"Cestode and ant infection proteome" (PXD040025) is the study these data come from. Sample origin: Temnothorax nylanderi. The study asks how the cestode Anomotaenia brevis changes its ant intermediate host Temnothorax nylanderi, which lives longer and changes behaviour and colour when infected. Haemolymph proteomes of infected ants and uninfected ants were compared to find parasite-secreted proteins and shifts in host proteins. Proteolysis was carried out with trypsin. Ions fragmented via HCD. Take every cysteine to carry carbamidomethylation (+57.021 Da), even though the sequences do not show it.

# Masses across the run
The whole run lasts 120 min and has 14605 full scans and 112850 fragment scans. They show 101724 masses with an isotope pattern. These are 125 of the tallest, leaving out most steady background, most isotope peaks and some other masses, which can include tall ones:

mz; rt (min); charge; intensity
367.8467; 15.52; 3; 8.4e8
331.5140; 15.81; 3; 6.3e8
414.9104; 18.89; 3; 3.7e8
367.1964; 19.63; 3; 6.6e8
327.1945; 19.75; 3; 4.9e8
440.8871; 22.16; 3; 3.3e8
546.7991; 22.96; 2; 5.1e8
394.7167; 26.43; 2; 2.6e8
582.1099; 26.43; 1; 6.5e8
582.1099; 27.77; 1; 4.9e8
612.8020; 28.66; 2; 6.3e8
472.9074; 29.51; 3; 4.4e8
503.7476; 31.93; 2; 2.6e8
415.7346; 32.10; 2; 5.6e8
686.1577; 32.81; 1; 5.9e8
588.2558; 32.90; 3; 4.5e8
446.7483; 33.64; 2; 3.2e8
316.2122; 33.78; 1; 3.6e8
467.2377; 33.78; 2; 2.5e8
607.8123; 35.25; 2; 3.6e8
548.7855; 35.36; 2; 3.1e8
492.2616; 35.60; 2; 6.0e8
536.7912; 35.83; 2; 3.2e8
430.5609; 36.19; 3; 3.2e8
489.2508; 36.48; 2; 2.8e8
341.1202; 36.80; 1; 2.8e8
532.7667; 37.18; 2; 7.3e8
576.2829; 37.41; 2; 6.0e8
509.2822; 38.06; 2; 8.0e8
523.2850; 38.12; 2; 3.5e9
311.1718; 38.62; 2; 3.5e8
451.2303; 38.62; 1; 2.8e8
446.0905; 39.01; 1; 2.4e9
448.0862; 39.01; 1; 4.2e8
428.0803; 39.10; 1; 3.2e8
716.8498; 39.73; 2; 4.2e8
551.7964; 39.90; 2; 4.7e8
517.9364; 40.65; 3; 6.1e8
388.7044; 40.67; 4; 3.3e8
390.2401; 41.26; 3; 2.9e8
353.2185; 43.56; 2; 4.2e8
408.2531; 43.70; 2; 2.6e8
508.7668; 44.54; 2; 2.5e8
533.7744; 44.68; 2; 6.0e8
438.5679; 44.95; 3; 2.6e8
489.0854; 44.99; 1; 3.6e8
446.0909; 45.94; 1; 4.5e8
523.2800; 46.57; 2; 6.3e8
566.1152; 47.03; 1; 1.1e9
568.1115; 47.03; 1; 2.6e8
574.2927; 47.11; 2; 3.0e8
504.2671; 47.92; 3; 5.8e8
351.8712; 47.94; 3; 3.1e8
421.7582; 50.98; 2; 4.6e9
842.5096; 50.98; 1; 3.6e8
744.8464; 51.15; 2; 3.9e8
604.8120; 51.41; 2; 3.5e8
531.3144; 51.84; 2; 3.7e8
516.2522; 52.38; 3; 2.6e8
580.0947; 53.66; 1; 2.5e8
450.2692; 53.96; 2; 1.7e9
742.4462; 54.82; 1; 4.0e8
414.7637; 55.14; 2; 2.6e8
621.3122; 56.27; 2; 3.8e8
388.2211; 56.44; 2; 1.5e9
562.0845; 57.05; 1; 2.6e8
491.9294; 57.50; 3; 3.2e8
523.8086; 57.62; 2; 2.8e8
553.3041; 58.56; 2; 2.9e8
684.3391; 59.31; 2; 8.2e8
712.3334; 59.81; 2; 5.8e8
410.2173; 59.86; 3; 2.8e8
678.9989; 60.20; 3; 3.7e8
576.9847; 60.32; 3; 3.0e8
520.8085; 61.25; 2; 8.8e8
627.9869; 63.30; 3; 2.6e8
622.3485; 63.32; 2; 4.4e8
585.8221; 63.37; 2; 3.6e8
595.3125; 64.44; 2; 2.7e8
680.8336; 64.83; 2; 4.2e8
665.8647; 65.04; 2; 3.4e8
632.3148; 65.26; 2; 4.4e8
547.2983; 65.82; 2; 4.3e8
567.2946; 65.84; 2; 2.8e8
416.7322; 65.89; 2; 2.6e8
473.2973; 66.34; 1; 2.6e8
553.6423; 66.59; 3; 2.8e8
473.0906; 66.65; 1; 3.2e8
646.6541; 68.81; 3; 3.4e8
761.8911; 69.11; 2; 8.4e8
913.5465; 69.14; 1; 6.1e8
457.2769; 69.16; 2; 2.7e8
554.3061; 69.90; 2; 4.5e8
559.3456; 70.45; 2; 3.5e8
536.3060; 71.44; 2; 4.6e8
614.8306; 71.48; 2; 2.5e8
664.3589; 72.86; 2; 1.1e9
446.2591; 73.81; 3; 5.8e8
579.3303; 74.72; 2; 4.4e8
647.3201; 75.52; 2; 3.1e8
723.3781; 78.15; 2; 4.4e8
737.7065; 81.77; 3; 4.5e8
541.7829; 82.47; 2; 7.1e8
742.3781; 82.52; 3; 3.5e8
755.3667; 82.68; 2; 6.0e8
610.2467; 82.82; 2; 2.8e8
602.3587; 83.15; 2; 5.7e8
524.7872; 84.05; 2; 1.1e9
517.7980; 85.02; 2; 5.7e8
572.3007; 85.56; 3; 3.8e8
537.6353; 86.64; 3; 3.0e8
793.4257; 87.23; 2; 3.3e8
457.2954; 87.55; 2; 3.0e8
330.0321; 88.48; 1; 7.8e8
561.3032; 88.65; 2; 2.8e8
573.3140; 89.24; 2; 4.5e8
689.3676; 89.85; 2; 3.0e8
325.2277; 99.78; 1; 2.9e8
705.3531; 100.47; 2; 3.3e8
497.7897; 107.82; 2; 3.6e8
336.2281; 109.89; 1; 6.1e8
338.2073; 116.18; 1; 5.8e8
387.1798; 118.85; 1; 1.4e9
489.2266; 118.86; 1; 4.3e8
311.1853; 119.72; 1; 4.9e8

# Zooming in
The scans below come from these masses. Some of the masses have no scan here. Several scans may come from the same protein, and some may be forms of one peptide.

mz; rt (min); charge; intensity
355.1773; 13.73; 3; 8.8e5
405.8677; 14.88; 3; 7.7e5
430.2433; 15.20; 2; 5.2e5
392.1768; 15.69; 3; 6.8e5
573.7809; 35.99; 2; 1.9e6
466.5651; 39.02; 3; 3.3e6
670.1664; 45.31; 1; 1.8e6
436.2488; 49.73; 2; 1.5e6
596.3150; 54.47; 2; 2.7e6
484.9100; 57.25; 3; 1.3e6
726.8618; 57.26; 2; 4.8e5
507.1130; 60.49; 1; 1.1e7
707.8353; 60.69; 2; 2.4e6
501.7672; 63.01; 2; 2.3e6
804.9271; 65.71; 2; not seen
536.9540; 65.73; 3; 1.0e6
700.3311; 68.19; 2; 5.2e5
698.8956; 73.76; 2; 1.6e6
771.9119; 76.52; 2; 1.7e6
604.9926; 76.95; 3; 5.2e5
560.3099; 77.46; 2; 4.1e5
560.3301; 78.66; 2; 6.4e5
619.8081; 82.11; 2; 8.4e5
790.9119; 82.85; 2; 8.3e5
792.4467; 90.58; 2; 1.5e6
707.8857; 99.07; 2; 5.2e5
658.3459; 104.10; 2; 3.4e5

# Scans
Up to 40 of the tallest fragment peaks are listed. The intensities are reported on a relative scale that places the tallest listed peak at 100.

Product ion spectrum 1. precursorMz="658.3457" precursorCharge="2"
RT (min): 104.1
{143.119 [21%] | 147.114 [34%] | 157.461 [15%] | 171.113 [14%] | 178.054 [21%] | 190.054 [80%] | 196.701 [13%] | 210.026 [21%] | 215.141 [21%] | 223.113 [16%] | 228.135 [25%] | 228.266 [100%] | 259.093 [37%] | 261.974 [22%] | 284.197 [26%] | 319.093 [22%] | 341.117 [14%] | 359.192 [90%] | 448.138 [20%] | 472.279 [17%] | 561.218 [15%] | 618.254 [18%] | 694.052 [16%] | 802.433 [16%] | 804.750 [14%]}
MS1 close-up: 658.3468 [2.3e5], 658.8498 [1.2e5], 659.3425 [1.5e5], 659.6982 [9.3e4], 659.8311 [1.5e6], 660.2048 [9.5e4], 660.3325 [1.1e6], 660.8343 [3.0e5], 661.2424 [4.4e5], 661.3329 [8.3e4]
Best candidate: [+42.0106]-M[+15.9949]EELGIILPDK
Posterior probability: 99%
Ions assigned: y1 147.114 | y3 359.192 | y4 472.279 | b1 190.054 | b2 319.093 | b3 448.138 | b4 561.218 | b5 618.254 | int(LG-CO) 143.119 | int(LG) 171.113 | int(EE) 259.093 | int(LGI) 284.197

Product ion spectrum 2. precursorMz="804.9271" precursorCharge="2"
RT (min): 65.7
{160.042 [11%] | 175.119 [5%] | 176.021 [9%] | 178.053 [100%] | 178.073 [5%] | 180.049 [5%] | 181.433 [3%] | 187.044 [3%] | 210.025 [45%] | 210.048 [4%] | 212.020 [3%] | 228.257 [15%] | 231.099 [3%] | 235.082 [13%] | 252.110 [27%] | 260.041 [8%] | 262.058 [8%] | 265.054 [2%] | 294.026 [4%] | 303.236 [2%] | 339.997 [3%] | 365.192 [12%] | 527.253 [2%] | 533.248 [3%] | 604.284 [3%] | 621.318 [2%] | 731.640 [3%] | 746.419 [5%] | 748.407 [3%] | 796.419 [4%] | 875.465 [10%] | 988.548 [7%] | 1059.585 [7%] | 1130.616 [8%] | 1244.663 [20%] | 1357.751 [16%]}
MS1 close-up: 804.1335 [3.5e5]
Best candidate: NHLNAAIENSISGIR
Posterior probability: 99%
Ions assigned: y1 175.119 | y7 746.419 | y8 875.465 | y9 988.548 | y10 1059.585 | y11 1130.616 | y12 1244.663 | y13 1357.751 | b2 252.110 | b3 365.192 | b6 621.318 | b2-NH3 235.082 | b5-NH3 533.248 | b6-NH3 604.284 | parent-NH3++ 796.419

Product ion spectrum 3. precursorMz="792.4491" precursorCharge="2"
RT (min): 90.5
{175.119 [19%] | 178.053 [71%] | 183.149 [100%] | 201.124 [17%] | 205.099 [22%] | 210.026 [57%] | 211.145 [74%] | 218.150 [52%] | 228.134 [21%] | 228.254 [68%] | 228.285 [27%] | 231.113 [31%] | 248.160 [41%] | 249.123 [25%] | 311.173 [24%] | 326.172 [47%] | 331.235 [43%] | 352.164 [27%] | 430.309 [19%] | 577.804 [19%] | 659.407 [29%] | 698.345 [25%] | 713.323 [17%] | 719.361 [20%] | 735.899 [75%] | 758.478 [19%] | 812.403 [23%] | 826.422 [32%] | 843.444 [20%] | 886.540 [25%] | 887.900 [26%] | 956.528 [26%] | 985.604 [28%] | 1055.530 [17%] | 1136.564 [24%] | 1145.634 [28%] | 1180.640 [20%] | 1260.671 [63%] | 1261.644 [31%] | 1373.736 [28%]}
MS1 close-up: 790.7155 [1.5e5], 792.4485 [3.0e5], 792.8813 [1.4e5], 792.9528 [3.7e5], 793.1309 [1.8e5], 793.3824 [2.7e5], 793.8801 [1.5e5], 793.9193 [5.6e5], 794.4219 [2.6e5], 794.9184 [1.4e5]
Best candidate: LPLDCVQVQTVLAK
Posterior probability: 99%
Ions assigned: y2 218.150 | y3 331.235 | y4 430.309 | y6 659.407 | y7 758.478 | y8 886.540 | y9 985.604 | y10 1145.634 | y11 1260.671 | y12 1373.736 | y13++ 735.899 | b2 211.145 | b6 698.345 | b7 826.422 | y2-NH3 201.124 | b10-H2O 1136.564 | a2 183.149 | int(VQ) 228.134 | int(PLD) 326.172

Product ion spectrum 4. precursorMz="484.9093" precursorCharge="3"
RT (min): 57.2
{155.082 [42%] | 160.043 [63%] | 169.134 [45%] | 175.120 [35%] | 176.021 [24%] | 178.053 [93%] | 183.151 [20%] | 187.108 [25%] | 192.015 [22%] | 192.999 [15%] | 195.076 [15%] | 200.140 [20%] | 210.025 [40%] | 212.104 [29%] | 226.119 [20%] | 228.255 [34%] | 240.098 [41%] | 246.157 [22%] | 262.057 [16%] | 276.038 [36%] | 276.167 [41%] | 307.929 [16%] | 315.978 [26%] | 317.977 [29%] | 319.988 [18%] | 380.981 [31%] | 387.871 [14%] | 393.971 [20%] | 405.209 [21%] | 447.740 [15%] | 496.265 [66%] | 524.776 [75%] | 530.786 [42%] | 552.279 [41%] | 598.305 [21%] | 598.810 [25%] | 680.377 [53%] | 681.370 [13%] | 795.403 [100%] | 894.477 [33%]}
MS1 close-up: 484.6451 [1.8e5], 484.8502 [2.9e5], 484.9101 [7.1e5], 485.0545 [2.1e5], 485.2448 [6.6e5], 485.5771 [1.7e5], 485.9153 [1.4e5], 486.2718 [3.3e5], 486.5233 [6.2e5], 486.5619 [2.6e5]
Best candidate: EQFGPVDKFETR
Posterior probability: 99%
Ions assigned: y1 175.120 | y2 276.167 | y3 405.209 | y4 552.279 | y5 680.377 | y6 795.403 | y7 894.477 | y7++ 447.740 | y8++ 496.265 | y9++ 524.776 | y10++ 598.305 | b2-H2O 240.098 | y10++ 13C 598.810

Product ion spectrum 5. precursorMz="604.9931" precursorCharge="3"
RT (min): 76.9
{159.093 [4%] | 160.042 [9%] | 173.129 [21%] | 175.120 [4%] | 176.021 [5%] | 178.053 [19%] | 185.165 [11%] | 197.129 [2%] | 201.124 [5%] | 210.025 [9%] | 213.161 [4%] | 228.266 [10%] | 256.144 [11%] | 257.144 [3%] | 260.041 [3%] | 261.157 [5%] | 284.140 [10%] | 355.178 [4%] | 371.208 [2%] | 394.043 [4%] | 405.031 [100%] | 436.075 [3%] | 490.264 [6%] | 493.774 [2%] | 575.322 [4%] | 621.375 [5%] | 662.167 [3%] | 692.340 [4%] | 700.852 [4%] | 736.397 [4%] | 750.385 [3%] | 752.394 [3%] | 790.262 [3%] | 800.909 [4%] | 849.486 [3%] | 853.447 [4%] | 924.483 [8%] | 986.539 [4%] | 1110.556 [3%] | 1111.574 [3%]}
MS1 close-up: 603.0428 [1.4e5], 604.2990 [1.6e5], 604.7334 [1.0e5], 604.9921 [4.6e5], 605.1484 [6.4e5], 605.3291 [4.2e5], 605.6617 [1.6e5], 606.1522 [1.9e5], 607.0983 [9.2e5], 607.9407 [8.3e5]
Best candidate: VLTVNNGEHLDGILYR
Posterior probability: 99%
Ions assigned: y1 175.120 | y5 621.375 | y6 736.397 | y7 849.486 | y8 986.539 | y8++ 493.774 | y12++ 700.852 | y13++ 750.385 | y14++ 800.909 | b2 213.161 | y12-NH3++ 692.340 | a2 185.165

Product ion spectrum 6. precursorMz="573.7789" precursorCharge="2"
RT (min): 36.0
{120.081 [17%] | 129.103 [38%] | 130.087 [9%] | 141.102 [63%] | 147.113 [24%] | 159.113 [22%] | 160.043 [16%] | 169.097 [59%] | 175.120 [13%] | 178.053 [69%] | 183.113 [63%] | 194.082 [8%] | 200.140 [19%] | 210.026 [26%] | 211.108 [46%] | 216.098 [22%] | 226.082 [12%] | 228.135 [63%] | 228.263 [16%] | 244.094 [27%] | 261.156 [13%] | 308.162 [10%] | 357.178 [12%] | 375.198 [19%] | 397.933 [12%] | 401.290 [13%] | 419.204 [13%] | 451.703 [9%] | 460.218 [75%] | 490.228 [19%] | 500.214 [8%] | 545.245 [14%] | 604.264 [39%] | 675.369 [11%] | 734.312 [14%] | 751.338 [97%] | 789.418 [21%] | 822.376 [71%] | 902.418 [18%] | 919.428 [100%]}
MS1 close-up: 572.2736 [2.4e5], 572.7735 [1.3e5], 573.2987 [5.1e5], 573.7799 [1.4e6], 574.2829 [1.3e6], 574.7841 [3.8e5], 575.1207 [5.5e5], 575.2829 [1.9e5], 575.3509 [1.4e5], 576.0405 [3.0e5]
Best candidate: LNPAFNDNNK
Posterior probability: 99%
Ions assigned: y1 147.113 | y2 261.156 | y3 375.198 | y4 490.228 | y5 604.264 | y6 751.338 | y7 822.376 | y8 919.428 | y8++ 460.218 | b2 228.135 | y1-H2O 129.103 | y1-NH3 130.087 | y6-NH3 734.312 | y8-NH3++ 451.703 | b2-NH3 211.108 | b3-NH3 308.162 | a2 200.140 | int(PA-CO) 141.102 | int(PA) 169.097 | immonium F 120.081

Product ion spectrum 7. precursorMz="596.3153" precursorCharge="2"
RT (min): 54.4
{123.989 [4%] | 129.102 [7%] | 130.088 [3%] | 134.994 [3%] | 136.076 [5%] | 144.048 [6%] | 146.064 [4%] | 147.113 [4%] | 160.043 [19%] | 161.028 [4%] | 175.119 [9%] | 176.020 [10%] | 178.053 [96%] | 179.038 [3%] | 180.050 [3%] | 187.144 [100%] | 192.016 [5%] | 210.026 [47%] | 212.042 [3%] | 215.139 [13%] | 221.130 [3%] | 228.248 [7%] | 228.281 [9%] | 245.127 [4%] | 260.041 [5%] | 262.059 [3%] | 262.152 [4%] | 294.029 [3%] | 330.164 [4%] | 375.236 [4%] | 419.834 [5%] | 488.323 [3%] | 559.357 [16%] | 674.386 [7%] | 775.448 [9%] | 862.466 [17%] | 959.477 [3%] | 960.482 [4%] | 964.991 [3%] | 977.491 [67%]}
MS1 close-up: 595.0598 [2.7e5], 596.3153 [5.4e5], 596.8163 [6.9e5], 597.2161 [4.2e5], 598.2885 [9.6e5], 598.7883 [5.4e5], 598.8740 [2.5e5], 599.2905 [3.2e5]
Best candidate: TIDSTDAIISR
Posterior probability: 99%
Ions assigned: y1 175.119 | y2 262.152 | y3 375.236 | y4 488.323 | y5 559.357 | y6 674.386 | y8 862.466 | y9 977.491 | b2 215.139 | b3 330.164 | y2-NH3 245.127 | y9-H2O 959.477 | a2 187.144 | y9-H2O 13C 960.482

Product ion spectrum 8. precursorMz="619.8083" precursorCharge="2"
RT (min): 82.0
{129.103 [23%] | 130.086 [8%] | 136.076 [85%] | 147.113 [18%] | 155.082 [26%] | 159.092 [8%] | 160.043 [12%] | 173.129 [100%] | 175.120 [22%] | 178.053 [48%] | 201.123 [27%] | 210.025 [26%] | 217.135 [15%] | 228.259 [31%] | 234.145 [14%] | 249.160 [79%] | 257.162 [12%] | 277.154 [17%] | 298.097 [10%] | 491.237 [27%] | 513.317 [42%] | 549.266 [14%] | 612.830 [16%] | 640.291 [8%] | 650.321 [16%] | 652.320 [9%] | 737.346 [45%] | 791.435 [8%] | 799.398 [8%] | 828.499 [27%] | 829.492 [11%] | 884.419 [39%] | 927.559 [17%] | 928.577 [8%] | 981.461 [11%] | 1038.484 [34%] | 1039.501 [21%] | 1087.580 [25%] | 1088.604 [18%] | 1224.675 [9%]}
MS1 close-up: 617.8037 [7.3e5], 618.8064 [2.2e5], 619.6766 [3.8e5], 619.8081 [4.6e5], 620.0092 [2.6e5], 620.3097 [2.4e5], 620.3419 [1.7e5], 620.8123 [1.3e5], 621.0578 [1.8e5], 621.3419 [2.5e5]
Best candidate: SLGPFSTWESK
Posterior probability: 99%
Ions assigned: y1 147.113 | y2 234.145 | y4 549.266 | y5 650.321 | y6 737.346 | y7 884.419 | y8 981.461 | y8++ 491.237 | y9 1038.484 | b2 201.123 | y1-H2O 129.103 | y1-NH3 130.086 | a2 173.129 | immonium W 159.092

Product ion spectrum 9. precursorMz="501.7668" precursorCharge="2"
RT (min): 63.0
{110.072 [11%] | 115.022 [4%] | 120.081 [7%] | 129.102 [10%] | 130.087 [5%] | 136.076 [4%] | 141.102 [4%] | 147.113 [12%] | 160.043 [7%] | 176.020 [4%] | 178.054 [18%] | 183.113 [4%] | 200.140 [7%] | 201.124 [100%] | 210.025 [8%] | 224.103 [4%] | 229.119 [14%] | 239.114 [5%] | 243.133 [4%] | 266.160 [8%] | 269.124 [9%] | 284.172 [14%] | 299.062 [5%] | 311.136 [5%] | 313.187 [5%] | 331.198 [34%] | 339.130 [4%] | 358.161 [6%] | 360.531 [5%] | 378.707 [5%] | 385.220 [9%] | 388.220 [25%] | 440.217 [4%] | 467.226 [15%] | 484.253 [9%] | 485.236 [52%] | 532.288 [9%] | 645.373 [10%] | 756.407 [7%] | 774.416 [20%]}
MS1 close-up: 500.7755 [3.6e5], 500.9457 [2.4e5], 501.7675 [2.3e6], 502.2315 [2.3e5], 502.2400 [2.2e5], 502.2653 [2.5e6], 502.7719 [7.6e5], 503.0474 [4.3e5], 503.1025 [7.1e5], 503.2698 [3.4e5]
Best candidate: DIELFTHK
Posterior probability: 99%
Ions assigned: y1 147.113 | y2 284.172 | y3 385.220 | y4 532.288 | y5 645.373 | y6 774.416 | b2 229.119 | b3 358.161 | y1-H2O 129.102 | y1-NH3 130.087 | y2-H2O 266.160 | y6-H2O 756.407 | y6-H2O++ 378.707 | a2 201.124 | int(TH) 239.114 | int(IE) 243.133 | immonium H 110.072 | immonium F 120.081

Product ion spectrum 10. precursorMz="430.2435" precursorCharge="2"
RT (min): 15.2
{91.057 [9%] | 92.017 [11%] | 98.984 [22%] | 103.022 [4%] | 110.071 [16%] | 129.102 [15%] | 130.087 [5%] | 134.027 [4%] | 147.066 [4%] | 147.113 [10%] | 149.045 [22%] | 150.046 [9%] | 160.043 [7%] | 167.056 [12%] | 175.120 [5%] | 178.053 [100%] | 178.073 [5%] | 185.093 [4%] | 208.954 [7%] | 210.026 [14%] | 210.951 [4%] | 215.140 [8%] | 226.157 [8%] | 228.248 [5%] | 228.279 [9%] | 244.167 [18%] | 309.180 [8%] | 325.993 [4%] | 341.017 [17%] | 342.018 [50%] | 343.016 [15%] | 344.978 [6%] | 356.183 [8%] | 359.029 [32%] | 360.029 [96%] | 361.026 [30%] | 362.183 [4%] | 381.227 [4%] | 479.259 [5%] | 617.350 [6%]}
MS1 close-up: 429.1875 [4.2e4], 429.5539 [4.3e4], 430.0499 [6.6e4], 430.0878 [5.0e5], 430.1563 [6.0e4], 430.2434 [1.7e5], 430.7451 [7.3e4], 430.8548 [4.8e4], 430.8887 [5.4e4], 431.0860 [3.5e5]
Best candidate: ELHVHPK
Posterior probability: 90%
Ions assigned: y1 147.113 | y2 244.167 | y3 381.227 | y5 617.350 | y5++ 309.180 | b4 479.259 | y1-H2O 129.102 | y1-NH3 130.087 | y2-H2O 226.157 | b3-H2O 362.183 | a2 215.140 | immonium H 110.071

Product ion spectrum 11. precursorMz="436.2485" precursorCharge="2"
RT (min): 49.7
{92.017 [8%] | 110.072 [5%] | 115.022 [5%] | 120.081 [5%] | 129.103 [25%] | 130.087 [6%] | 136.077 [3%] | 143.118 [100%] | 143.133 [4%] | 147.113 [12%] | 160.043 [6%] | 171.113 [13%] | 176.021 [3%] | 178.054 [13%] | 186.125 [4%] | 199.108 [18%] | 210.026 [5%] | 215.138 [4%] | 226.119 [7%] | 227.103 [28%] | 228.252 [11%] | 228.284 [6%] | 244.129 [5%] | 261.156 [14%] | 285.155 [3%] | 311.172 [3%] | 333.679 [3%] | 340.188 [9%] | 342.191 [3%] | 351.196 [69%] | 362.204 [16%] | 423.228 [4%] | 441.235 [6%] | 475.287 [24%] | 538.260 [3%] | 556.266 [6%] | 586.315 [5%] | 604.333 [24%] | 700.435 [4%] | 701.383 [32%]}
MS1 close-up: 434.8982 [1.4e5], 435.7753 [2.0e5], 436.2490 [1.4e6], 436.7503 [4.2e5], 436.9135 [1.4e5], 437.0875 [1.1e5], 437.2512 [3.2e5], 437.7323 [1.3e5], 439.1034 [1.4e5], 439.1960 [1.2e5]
Best candidate: GLPELTNK
Posterior probability: 99%
Ions assigned: y1 147.113 | y2 261.156 | y3 362.204 | y4 475.287 | y5 604.333 | y6 701.383 | y6++ 351.196 | b2 171.113 | y1-H2O 129.103 | y1-NH3 130.087 | y2-NH3 244.129 | y5-H2O 586.315 | y6-H2O++ 342.191 | a2 143.118 | int(PE-CO) 199.108 | int(LT) 215.138 | int(PE) 227.103 | int(LPE) 340.188 | int(PELT) 441.235

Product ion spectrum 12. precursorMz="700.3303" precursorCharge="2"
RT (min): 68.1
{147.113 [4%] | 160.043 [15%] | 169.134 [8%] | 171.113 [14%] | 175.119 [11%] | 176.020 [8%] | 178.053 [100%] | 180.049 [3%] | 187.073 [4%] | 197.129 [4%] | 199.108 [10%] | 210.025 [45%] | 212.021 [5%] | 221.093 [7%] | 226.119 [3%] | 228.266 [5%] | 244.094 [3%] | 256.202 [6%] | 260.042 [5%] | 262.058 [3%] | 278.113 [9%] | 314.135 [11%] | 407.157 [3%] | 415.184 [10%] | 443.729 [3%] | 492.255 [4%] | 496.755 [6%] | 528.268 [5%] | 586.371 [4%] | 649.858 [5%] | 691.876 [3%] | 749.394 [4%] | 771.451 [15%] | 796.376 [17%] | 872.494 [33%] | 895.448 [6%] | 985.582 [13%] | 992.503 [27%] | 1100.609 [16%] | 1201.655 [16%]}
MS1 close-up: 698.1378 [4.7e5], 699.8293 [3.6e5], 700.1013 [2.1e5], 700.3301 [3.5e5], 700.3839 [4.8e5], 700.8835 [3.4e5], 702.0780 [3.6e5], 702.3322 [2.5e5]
Best candidate: YGGEPVGAFMQSR with an M+1 precursor
Posterior probability: 99%
Ions assigned: y1 175.119 | y7 796.376 | y8 895.448 | y9 992.503 | y9++ 496.755 | b2 221.093 | b3 278.113 | b4 407.157

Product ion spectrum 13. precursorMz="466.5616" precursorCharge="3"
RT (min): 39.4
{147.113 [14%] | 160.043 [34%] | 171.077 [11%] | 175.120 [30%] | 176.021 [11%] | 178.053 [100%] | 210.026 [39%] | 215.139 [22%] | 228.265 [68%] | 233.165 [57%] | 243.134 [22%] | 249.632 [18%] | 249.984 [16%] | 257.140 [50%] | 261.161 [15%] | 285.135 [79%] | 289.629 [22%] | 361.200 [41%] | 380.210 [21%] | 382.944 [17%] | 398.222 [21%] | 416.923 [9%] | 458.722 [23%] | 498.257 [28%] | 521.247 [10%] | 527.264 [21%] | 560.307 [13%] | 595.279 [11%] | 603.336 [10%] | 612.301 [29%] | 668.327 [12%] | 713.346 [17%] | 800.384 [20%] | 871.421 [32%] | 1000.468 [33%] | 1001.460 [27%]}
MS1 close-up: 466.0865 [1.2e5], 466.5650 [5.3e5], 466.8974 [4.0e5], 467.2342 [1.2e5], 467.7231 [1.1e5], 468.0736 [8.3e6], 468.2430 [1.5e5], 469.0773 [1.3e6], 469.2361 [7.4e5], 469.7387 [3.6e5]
Best candidate: HFIEASTNHWR
Posterior probability: 99%
Ions assigned: y1 175.120 | y2 361.200 | y3 498.257 | y3++ 249.632 | y4 612.301 | y5 713.346 | y6 800.384 | y7 871.421 | y8 1000.468 | b2 285.135 | b3 398.222 | b4 527.264 | y4-NH3 595.279 | b3-H2O 380.210 | a2 257.140 | int(IE-CO) 215.139 | int(FI-CO) 233.165 | int(IE) 243.134 | int(FI) 261.161

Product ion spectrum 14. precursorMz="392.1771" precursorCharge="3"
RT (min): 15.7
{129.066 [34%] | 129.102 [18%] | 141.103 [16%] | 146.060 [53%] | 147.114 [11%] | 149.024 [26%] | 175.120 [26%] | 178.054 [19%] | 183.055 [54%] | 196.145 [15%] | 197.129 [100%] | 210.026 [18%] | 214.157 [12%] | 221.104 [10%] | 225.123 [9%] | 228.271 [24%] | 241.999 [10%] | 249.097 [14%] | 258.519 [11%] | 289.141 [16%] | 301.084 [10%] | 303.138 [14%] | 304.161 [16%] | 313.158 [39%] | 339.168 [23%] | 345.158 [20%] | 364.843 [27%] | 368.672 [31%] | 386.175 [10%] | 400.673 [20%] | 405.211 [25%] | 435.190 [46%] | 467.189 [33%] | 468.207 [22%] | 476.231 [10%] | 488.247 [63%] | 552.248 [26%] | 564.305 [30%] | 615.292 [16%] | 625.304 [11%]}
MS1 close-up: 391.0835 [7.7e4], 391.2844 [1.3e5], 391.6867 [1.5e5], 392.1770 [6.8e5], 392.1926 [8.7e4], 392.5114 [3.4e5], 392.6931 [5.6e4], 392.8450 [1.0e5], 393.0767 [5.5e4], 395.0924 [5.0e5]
Best candidate: QIDEHM[+15.9949]TER
Posterior probability: 95%
Ions assigned: y1 175.120 | y2 304.161 | y3 405.211 | y4 552.248 | y5++ 345.158 | y7++ 467.189 | y4-CH4SO 488.247 | y5-CH4SO 625.304 | y5-CH4SO++ 313.158 | y6-H2O++ 400.673 | y7-CH4SO++ 435.190 | b2-NH3 225.123 | b3-H2O 339.168 | b4-H2O 468.207 | b5-H2O++ 303.138 | a2 214.157 | parent-H2O+++ 386.175

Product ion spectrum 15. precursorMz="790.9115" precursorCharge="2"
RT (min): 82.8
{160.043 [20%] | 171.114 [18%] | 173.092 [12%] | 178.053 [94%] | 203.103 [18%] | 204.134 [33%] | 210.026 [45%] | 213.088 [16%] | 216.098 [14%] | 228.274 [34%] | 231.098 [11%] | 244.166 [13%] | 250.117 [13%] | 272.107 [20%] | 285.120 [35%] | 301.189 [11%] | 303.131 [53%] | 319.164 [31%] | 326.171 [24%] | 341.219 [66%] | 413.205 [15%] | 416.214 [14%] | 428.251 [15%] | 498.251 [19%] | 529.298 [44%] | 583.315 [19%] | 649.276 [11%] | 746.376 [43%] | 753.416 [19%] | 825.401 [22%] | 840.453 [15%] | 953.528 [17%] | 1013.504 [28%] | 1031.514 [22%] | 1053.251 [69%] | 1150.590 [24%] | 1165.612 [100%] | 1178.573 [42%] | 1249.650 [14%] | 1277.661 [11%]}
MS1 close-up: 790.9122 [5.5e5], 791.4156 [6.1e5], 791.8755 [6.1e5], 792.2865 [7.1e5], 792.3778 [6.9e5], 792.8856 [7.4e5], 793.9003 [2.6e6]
Best candidate: SSQLPDLSPDLSPPK
Posterior probability: 99%
Ions assigned: y2 244.166 | y3 341.219 | y4 428.251 | y7 753.416 | y8 840.453 | y9 953.528 | y11 1165.612 | y11++ 583.315 | b3 303.131 | b4 416.214 | b3-H2O 285.120 | int(LPD) 326.171 | int(PDLS) 413.205

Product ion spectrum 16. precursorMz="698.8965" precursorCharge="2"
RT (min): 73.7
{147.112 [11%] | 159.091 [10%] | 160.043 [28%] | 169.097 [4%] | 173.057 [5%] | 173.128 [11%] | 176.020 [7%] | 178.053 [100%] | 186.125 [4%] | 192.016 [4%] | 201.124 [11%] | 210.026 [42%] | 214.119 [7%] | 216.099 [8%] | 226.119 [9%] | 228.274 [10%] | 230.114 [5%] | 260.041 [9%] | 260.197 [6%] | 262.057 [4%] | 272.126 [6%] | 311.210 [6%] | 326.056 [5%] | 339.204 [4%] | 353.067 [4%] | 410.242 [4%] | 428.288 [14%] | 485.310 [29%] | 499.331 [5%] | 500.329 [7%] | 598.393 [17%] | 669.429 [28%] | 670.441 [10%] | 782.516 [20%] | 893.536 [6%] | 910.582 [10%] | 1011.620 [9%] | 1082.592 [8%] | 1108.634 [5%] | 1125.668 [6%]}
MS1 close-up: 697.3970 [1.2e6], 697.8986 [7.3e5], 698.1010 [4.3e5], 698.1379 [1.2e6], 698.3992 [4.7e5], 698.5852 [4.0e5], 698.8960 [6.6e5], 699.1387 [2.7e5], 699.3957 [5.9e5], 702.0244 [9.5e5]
Best candidate: GDVNTQIALGPAIK
Posterior probability: 99%
Ions assigned: y1 147.112 | y2 260.197 | y4 428.288 | y5 485.310 | y6 598.393 | y7 669.429 | y8 782.516 | y9 910.582 | y10 1011.620 | y11 1125.668 | b2 173.057 | b3 272.126 | y9-NH3 893.536 | y11-NH3 1108.634 | int(GPA) 226.119 | int(ALGP) 339.204

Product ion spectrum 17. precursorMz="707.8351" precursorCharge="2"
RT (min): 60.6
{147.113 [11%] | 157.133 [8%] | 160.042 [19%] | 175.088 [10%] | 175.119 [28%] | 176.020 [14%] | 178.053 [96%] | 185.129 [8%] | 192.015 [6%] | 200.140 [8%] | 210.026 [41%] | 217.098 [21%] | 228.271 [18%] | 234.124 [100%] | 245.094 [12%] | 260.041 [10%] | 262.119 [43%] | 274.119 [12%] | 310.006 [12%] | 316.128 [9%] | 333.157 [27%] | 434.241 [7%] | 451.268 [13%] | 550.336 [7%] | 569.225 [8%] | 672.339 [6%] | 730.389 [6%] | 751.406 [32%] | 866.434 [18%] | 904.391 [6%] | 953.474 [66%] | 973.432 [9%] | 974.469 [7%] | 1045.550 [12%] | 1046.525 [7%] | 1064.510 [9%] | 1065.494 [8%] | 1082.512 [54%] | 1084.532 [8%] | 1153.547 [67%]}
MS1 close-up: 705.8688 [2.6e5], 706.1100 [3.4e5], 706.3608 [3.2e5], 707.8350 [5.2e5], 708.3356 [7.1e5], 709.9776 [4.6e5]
Best candidate: NFAESDSNVYLR
Posterior probability: 99%
Ions assigned: y1 175.119 | y3 451.268 | y4 550.336 | y6 751.406 | y7 866.434 | y8 953.474 | y9 1082.512 | y10 1153.547 | b2 262.119 | b3 333.157 | y3-NH3 434.241 | y9-H2O 1064.510 | y9-NH3 1065.494 | b2-NH3 245.094 | b3-NH3 316.128 | a2 234.124

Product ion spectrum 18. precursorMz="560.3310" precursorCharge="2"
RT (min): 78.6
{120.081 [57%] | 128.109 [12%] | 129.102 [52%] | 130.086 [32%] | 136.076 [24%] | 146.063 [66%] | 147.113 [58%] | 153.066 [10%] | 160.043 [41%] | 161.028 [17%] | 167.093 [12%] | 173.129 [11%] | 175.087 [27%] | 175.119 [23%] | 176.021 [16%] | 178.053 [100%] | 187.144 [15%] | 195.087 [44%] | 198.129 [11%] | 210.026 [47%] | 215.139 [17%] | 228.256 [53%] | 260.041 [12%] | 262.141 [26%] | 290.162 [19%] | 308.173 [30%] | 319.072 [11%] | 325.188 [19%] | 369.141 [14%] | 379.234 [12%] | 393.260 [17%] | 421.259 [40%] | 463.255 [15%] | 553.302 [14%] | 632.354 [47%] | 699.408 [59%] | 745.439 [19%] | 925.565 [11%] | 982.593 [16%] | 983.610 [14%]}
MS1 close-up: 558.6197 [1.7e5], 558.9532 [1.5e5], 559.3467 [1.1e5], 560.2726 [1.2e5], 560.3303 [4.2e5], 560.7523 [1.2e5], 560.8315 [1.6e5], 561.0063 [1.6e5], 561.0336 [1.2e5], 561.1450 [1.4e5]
Best candidate: HGLIPNLLDK
Posterior probability: 99%
Ions assigned: y1 147.113 | y2 262.141 | y6 699.408 | y8 925.565 | y9 982.593 | b2 195.087 | b3 308.173 | b4 421.259 | b6 632.354 | b7 745.439 | y1-H2O 129.102 | y1-NH3 130.086 | b3-H2O 290.162 | a2 167.093 | a4 393.260 | int(IPN) 325.188 | int(PNLLD) 553.302

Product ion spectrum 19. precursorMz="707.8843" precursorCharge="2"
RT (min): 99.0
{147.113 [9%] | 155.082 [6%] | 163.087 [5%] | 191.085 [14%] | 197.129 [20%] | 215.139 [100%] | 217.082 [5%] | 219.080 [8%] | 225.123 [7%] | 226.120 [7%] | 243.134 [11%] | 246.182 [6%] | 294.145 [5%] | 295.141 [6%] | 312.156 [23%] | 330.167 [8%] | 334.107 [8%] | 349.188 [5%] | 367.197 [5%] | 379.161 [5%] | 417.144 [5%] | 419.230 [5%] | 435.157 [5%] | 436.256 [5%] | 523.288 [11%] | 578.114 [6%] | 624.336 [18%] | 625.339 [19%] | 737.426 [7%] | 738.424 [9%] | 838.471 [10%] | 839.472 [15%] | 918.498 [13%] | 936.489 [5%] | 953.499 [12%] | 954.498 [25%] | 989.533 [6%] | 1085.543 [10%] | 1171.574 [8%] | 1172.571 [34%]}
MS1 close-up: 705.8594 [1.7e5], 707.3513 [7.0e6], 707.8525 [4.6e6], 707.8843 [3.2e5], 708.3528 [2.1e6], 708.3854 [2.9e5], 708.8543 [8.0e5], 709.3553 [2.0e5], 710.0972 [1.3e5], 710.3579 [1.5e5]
Best candidate: PGASLAPLDFDALK
Posterior probability: 85%
Ions assigned: y1 147.113 | y8 918.498 | y9 989.533 | b2 155.082 | b3 226.120 | b4-H2O 295.141

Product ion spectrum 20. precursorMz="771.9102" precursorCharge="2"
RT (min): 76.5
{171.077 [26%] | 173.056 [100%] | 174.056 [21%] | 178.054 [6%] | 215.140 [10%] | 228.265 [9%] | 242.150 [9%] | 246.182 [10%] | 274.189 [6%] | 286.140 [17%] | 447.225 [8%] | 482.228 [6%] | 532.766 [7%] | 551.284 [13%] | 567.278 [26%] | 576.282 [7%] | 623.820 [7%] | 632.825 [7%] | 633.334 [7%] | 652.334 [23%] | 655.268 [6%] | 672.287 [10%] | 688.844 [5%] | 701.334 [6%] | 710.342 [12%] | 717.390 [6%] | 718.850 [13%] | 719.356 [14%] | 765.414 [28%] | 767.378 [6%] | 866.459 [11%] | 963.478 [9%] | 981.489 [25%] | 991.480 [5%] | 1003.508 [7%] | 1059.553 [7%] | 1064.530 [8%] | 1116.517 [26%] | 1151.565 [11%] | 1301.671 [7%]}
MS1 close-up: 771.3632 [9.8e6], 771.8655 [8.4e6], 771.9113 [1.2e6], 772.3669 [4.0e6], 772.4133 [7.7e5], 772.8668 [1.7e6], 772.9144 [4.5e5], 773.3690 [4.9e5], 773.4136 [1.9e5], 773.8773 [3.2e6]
Best candidate: LQELNEVITNDVR
Posterior probability: 90%
Ions assigned: y2 274.189 | y6 717.390 | y9 1059.553 | y11 1301.671 | b2 242.150 | b6-NH3 710.342

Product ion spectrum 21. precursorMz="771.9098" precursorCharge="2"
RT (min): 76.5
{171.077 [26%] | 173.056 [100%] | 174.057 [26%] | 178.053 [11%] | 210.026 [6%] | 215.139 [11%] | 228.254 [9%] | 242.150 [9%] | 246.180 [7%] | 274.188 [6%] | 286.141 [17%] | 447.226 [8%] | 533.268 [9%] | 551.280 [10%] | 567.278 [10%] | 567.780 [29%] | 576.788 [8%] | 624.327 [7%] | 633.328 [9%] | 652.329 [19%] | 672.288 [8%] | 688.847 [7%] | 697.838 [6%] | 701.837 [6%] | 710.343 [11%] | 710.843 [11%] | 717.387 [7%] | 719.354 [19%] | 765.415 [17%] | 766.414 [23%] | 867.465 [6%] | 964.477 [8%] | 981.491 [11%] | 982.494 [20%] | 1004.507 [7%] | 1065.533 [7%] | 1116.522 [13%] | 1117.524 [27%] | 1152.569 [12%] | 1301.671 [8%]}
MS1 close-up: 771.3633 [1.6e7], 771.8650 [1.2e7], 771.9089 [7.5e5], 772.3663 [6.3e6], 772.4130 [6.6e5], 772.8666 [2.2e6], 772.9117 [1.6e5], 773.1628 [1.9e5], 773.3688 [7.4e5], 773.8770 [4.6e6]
Same precursor as scan 20 and at about the same time. Recurring here: scan 20's b2, y2, y6 and y11.
Best candidate: LQELNEVITNDVR
Posterior probability: 90%
Ions assigned: y2 274.188 | y6 717.387 | y11 1301.671 | b2 242.150 | b6-NH3 710.343

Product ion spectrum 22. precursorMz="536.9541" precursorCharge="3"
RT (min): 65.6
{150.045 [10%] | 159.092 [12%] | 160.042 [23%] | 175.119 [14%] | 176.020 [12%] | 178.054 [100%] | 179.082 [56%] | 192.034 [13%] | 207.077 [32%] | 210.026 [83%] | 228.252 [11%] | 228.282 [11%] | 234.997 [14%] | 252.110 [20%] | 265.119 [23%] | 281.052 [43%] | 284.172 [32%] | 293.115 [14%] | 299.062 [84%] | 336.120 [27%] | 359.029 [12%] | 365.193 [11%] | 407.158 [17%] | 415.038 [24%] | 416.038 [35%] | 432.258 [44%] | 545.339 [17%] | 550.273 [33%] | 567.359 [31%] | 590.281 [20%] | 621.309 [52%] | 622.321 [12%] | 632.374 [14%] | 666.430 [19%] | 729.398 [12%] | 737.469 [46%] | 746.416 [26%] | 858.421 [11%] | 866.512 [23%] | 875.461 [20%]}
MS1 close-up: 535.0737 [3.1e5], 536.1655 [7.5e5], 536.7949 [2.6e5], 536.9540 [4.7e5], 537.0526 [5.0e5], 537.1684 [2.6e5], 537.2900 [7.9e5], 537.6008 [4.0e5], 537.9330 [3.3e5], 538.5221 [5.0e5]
Same neutral mass as scan 2, in a different charge state and at about the same time. Shared peaks include scan 2's b2, b3, b6, y1, y7 and y8.
Best candidate: NHLNAAIENSISGIR
Posterior probability: 99%
Ions assigned: y1 175.119 | y4 432.258 | y5 545.339 | y6 632.374 | y7 746.416 | y8 875.461 | b2 252.110 | b3 365.193 | b5 550.273 | b6 621.309 | y7-NH3 729.398 | y8-NH3 858.421

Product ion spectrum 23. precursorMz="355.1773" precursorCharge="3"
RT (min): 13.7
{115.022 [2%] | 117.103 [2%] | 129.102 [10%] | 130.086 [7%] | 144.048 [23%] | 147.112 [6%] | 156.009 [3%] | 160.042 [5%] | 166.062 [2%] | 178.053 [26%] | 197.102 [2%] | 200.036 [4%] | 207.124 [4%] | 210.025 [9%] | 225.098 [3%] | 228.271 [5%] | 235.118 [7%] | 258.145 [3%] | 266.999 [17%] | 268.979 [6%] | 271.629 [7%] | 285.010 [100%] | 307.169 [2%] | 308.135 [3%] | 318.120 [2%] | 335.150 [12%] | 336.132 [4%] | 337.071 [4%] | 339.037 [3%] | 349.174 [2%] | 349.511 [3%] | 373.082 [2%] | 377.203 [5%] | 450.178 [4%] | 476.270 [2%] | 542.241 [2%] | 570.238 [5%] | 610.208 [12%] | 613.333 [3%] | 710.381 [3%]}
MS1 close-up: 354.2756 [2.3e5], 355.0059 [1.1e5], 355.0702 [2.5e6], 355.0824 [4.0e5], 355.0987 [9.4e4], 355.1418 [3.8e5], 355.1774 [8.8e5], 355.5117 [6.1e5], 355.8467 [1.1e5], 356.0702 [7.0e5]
Best candidate: ESHPHVTEK
Posterior probability: 90%
Ions assigned: y1 147.112 | y3 377.203 | y4 476.270 | y5 613.333 | y5++ 307.169 | y6 710.381 | y1-H2O 129.102 | y1-NH3 130.086 | y2-H2O 258.145 | b3-H2O 336.132 | b5-H2O 570.238 | parent-H2O+++ 349.174 | parent-H2O+++ 13C 349.511

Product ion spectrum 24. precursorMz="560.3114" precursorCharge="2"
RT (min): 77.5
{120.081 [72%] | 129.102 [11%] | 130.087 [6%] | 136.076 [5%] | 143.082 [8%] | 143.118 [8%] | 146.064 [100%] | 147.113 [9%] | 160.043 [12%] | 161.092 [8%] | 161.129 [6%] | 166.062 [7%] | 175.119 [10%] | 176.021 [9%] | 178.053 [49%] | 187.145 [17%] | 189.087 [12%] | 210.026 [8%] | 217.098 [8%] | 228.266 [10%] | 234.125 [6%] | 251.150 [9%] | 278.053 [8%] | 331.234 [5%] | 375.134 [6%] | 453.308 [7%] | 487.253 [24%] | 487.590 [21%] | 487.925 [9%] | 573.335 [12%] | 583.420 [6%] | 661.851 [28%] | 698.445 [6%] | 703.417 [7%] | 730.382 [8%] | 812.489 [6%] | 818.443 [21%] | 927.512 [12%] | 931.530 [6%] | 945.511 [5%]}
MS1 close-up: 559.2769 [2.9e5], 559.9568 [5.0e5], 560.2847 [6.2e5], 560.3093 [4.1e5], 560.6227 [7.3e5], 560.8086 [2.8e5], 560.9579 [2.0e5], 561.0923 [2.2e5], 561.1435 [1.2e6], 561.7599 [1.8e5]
Best candidate: STIDMQLALK
Posterior probability: 90%
Ions assigned: y1 147.113 | y3 331.234 | y6 703.417 | y7 818.443 | y8 931.530 | b2 189.087 | y1-H2O 129.102 | y1-NH3 130.087 | a2 161.092

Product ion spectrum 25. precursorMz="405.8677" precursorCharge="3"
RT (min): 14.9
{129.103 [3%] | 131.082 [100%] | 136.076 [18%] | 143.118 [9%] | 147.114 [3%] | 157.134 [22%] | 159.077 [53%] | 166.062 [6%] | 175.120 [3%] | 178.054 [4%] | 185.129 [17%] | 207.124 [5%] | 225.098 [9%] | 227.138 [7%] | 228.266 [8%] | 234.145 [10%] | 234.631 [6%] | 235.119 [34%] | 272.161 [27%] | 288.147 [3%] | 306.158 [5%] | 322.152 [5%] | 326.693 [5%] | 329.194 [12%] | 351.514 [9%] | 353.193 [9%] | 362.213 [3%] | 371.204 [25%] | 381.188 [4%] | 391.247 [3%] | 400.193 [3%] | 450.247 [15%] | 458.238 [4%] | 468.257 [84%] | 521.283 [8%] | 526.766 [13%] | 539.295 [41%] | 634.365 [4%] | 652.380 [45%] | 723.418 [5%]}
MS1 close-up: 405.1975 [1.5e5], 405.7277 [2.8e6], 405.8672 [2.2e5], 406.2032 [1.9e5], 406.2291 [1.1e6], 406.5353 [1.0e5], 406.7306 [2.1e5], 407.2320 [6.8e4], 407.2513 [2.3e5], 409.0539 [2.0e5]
Best candidate: YHRVESDGPR
Posterior probability: 60%
Ions assigned: y1 175.120 | y3 329.194 | y8++ 458.238 | y9++ 526.766 | y9+++ 351.514 | parent-NH3+++ 400.193 | immonium Y 136.076
Apparently also in the isolation window: SALAPHSK (2+, m/z 405.73): y1 147.114 | b2 159.077 | y2 234.145 | b3 272.161 | y3 371.204 | y4 468.257 | y5 539.295 | y6 652.380 | y7 723.418

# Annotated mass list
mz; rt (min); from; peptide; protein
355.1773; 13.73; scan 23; ESHPHVTEK; Pyruvate carboxylase (A0A6J1QJE7)
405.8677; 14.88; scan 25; YHRVESDGPR (uncertain); a variant or close relative of Glycogen debranching enzyme (A0A6J1QAB0), if the peptide is right
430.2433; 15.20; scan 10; ELHVHPK; Pyruvate carboxylase (A0A6J1QJE7)
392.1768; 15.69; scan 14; QIDEHM[+15.9949]TER; Glycogen debranching enzyme (A0A6J1QAB0)
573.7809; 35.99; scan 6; LNPAFNDNNK; Glycogen debranching enzyme (A0A6J1QAB0)
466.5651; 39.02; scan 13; HFIEASTNHWR; Glycogen debranching enzyme (A0A6J1QAB0)
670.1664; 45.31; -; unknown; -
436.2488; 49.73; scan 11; GLPELTNK; Glycogen debranching enzyme (A0A6J1QAB0)
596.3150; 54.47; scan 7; TIDSTDAIISR; Glycogen debranching enzyme (A0A6J1QAB0)
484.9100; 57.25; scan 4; EQFGPVDKFETR; Pyruvate carboxylase (A0A6J1QJE7)
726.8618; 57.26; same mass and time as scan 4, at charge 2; EQFGPVDKFETR; Pyruvate carboxylase (A0A6J1QJE7)
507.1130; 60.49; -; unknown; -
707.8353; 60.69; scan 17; NFAESDSNVYLR; Glycogen debranching enzyme (A0A6J1QAB0)
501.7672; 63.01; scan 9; DIELFTHK; Glycogen debranching enzyme (A0A6J1QAB0)
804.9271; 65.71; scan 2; NHLNAAIENSISGIR; Glycogen debranching enzyme (A0A6J1QAB0)
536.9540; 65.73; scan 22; NHLNAAIENSISGIR; Glycogen debranching enzyme (A0A6J1QAB0)
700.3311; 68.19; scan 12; YGGEPVGAFMQSR with an M+1 precursor; Glycogen debranching enzyme (A0A6J1QAB0)
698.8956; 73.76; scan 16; GDVNTQIALGPAIK; Superoxide dismutase (A0A6J1R1Q8)
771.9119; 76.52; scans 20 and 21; LQELNEVITNDVR; Glycogen debranching enzyme (A0A6J1QAB0)
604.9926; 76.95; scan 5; VLTVNNGEHLDGILYR; Glycogen debranching enzyme (A0A6J1QAB0)
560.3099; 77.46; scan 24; STIDMQLALK; Glycogen debranching enzyme (A0A6J1QAB0)
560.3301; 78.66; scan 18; HGLIPNLLDK; Glycogen debranching enzyme (A0A6J1QAB0)
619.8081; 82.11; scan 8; SLGPFSTWESK; Glycogen debranching enzyme (A0A6J1QAB0)
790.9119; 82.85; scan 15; SSQLPDLSPDLSPPK; Glycogen debranching enzyme (A0A6J1QAB0)
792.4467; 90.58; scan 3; LPLDCVQVQTVLAK; Glycogen debranching enzyme (A0A6J1QAB0)
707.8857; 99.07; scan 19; PGASLAPLDFDALK; Pyruvate carboxylase (A0A6J1QJE7)
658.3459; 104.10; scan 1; [+42.0106]-M[+15.9949]EELGIILPDK; 26S proteasome regulatory subunit 6B (A0A6J1Q7K3)

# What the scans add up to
- Scans 2, 3, 5, 6, 7, 8, 9, 11, 12, 13, 14, 15, 17, 18, 20, 21, 22 and 24: 16 peptides of Glycogen debranching enzyme (LOC112459369, A0A6J1QAB0, Temnothorax curvispinosus). These scans cover residues 60-75, 169-193, 228-237, 243-250, 393-402, 429-456, 520-531, 646-658, 1099-1113, 1179-1188, 1271-1279 and 1525-1554 of its 2032 residues. Scan 25 may belong here too.
- Scans 4, 10, 19 and 23: 4 peptides of Pyruvate carboxylase (LOC112460703, A0A6J1QJE7, Temnothorax curvispinosus). These scans cover residues 996-1009, 1014-1022, 1042-1053 and 1115-1121 of its 1196 residues.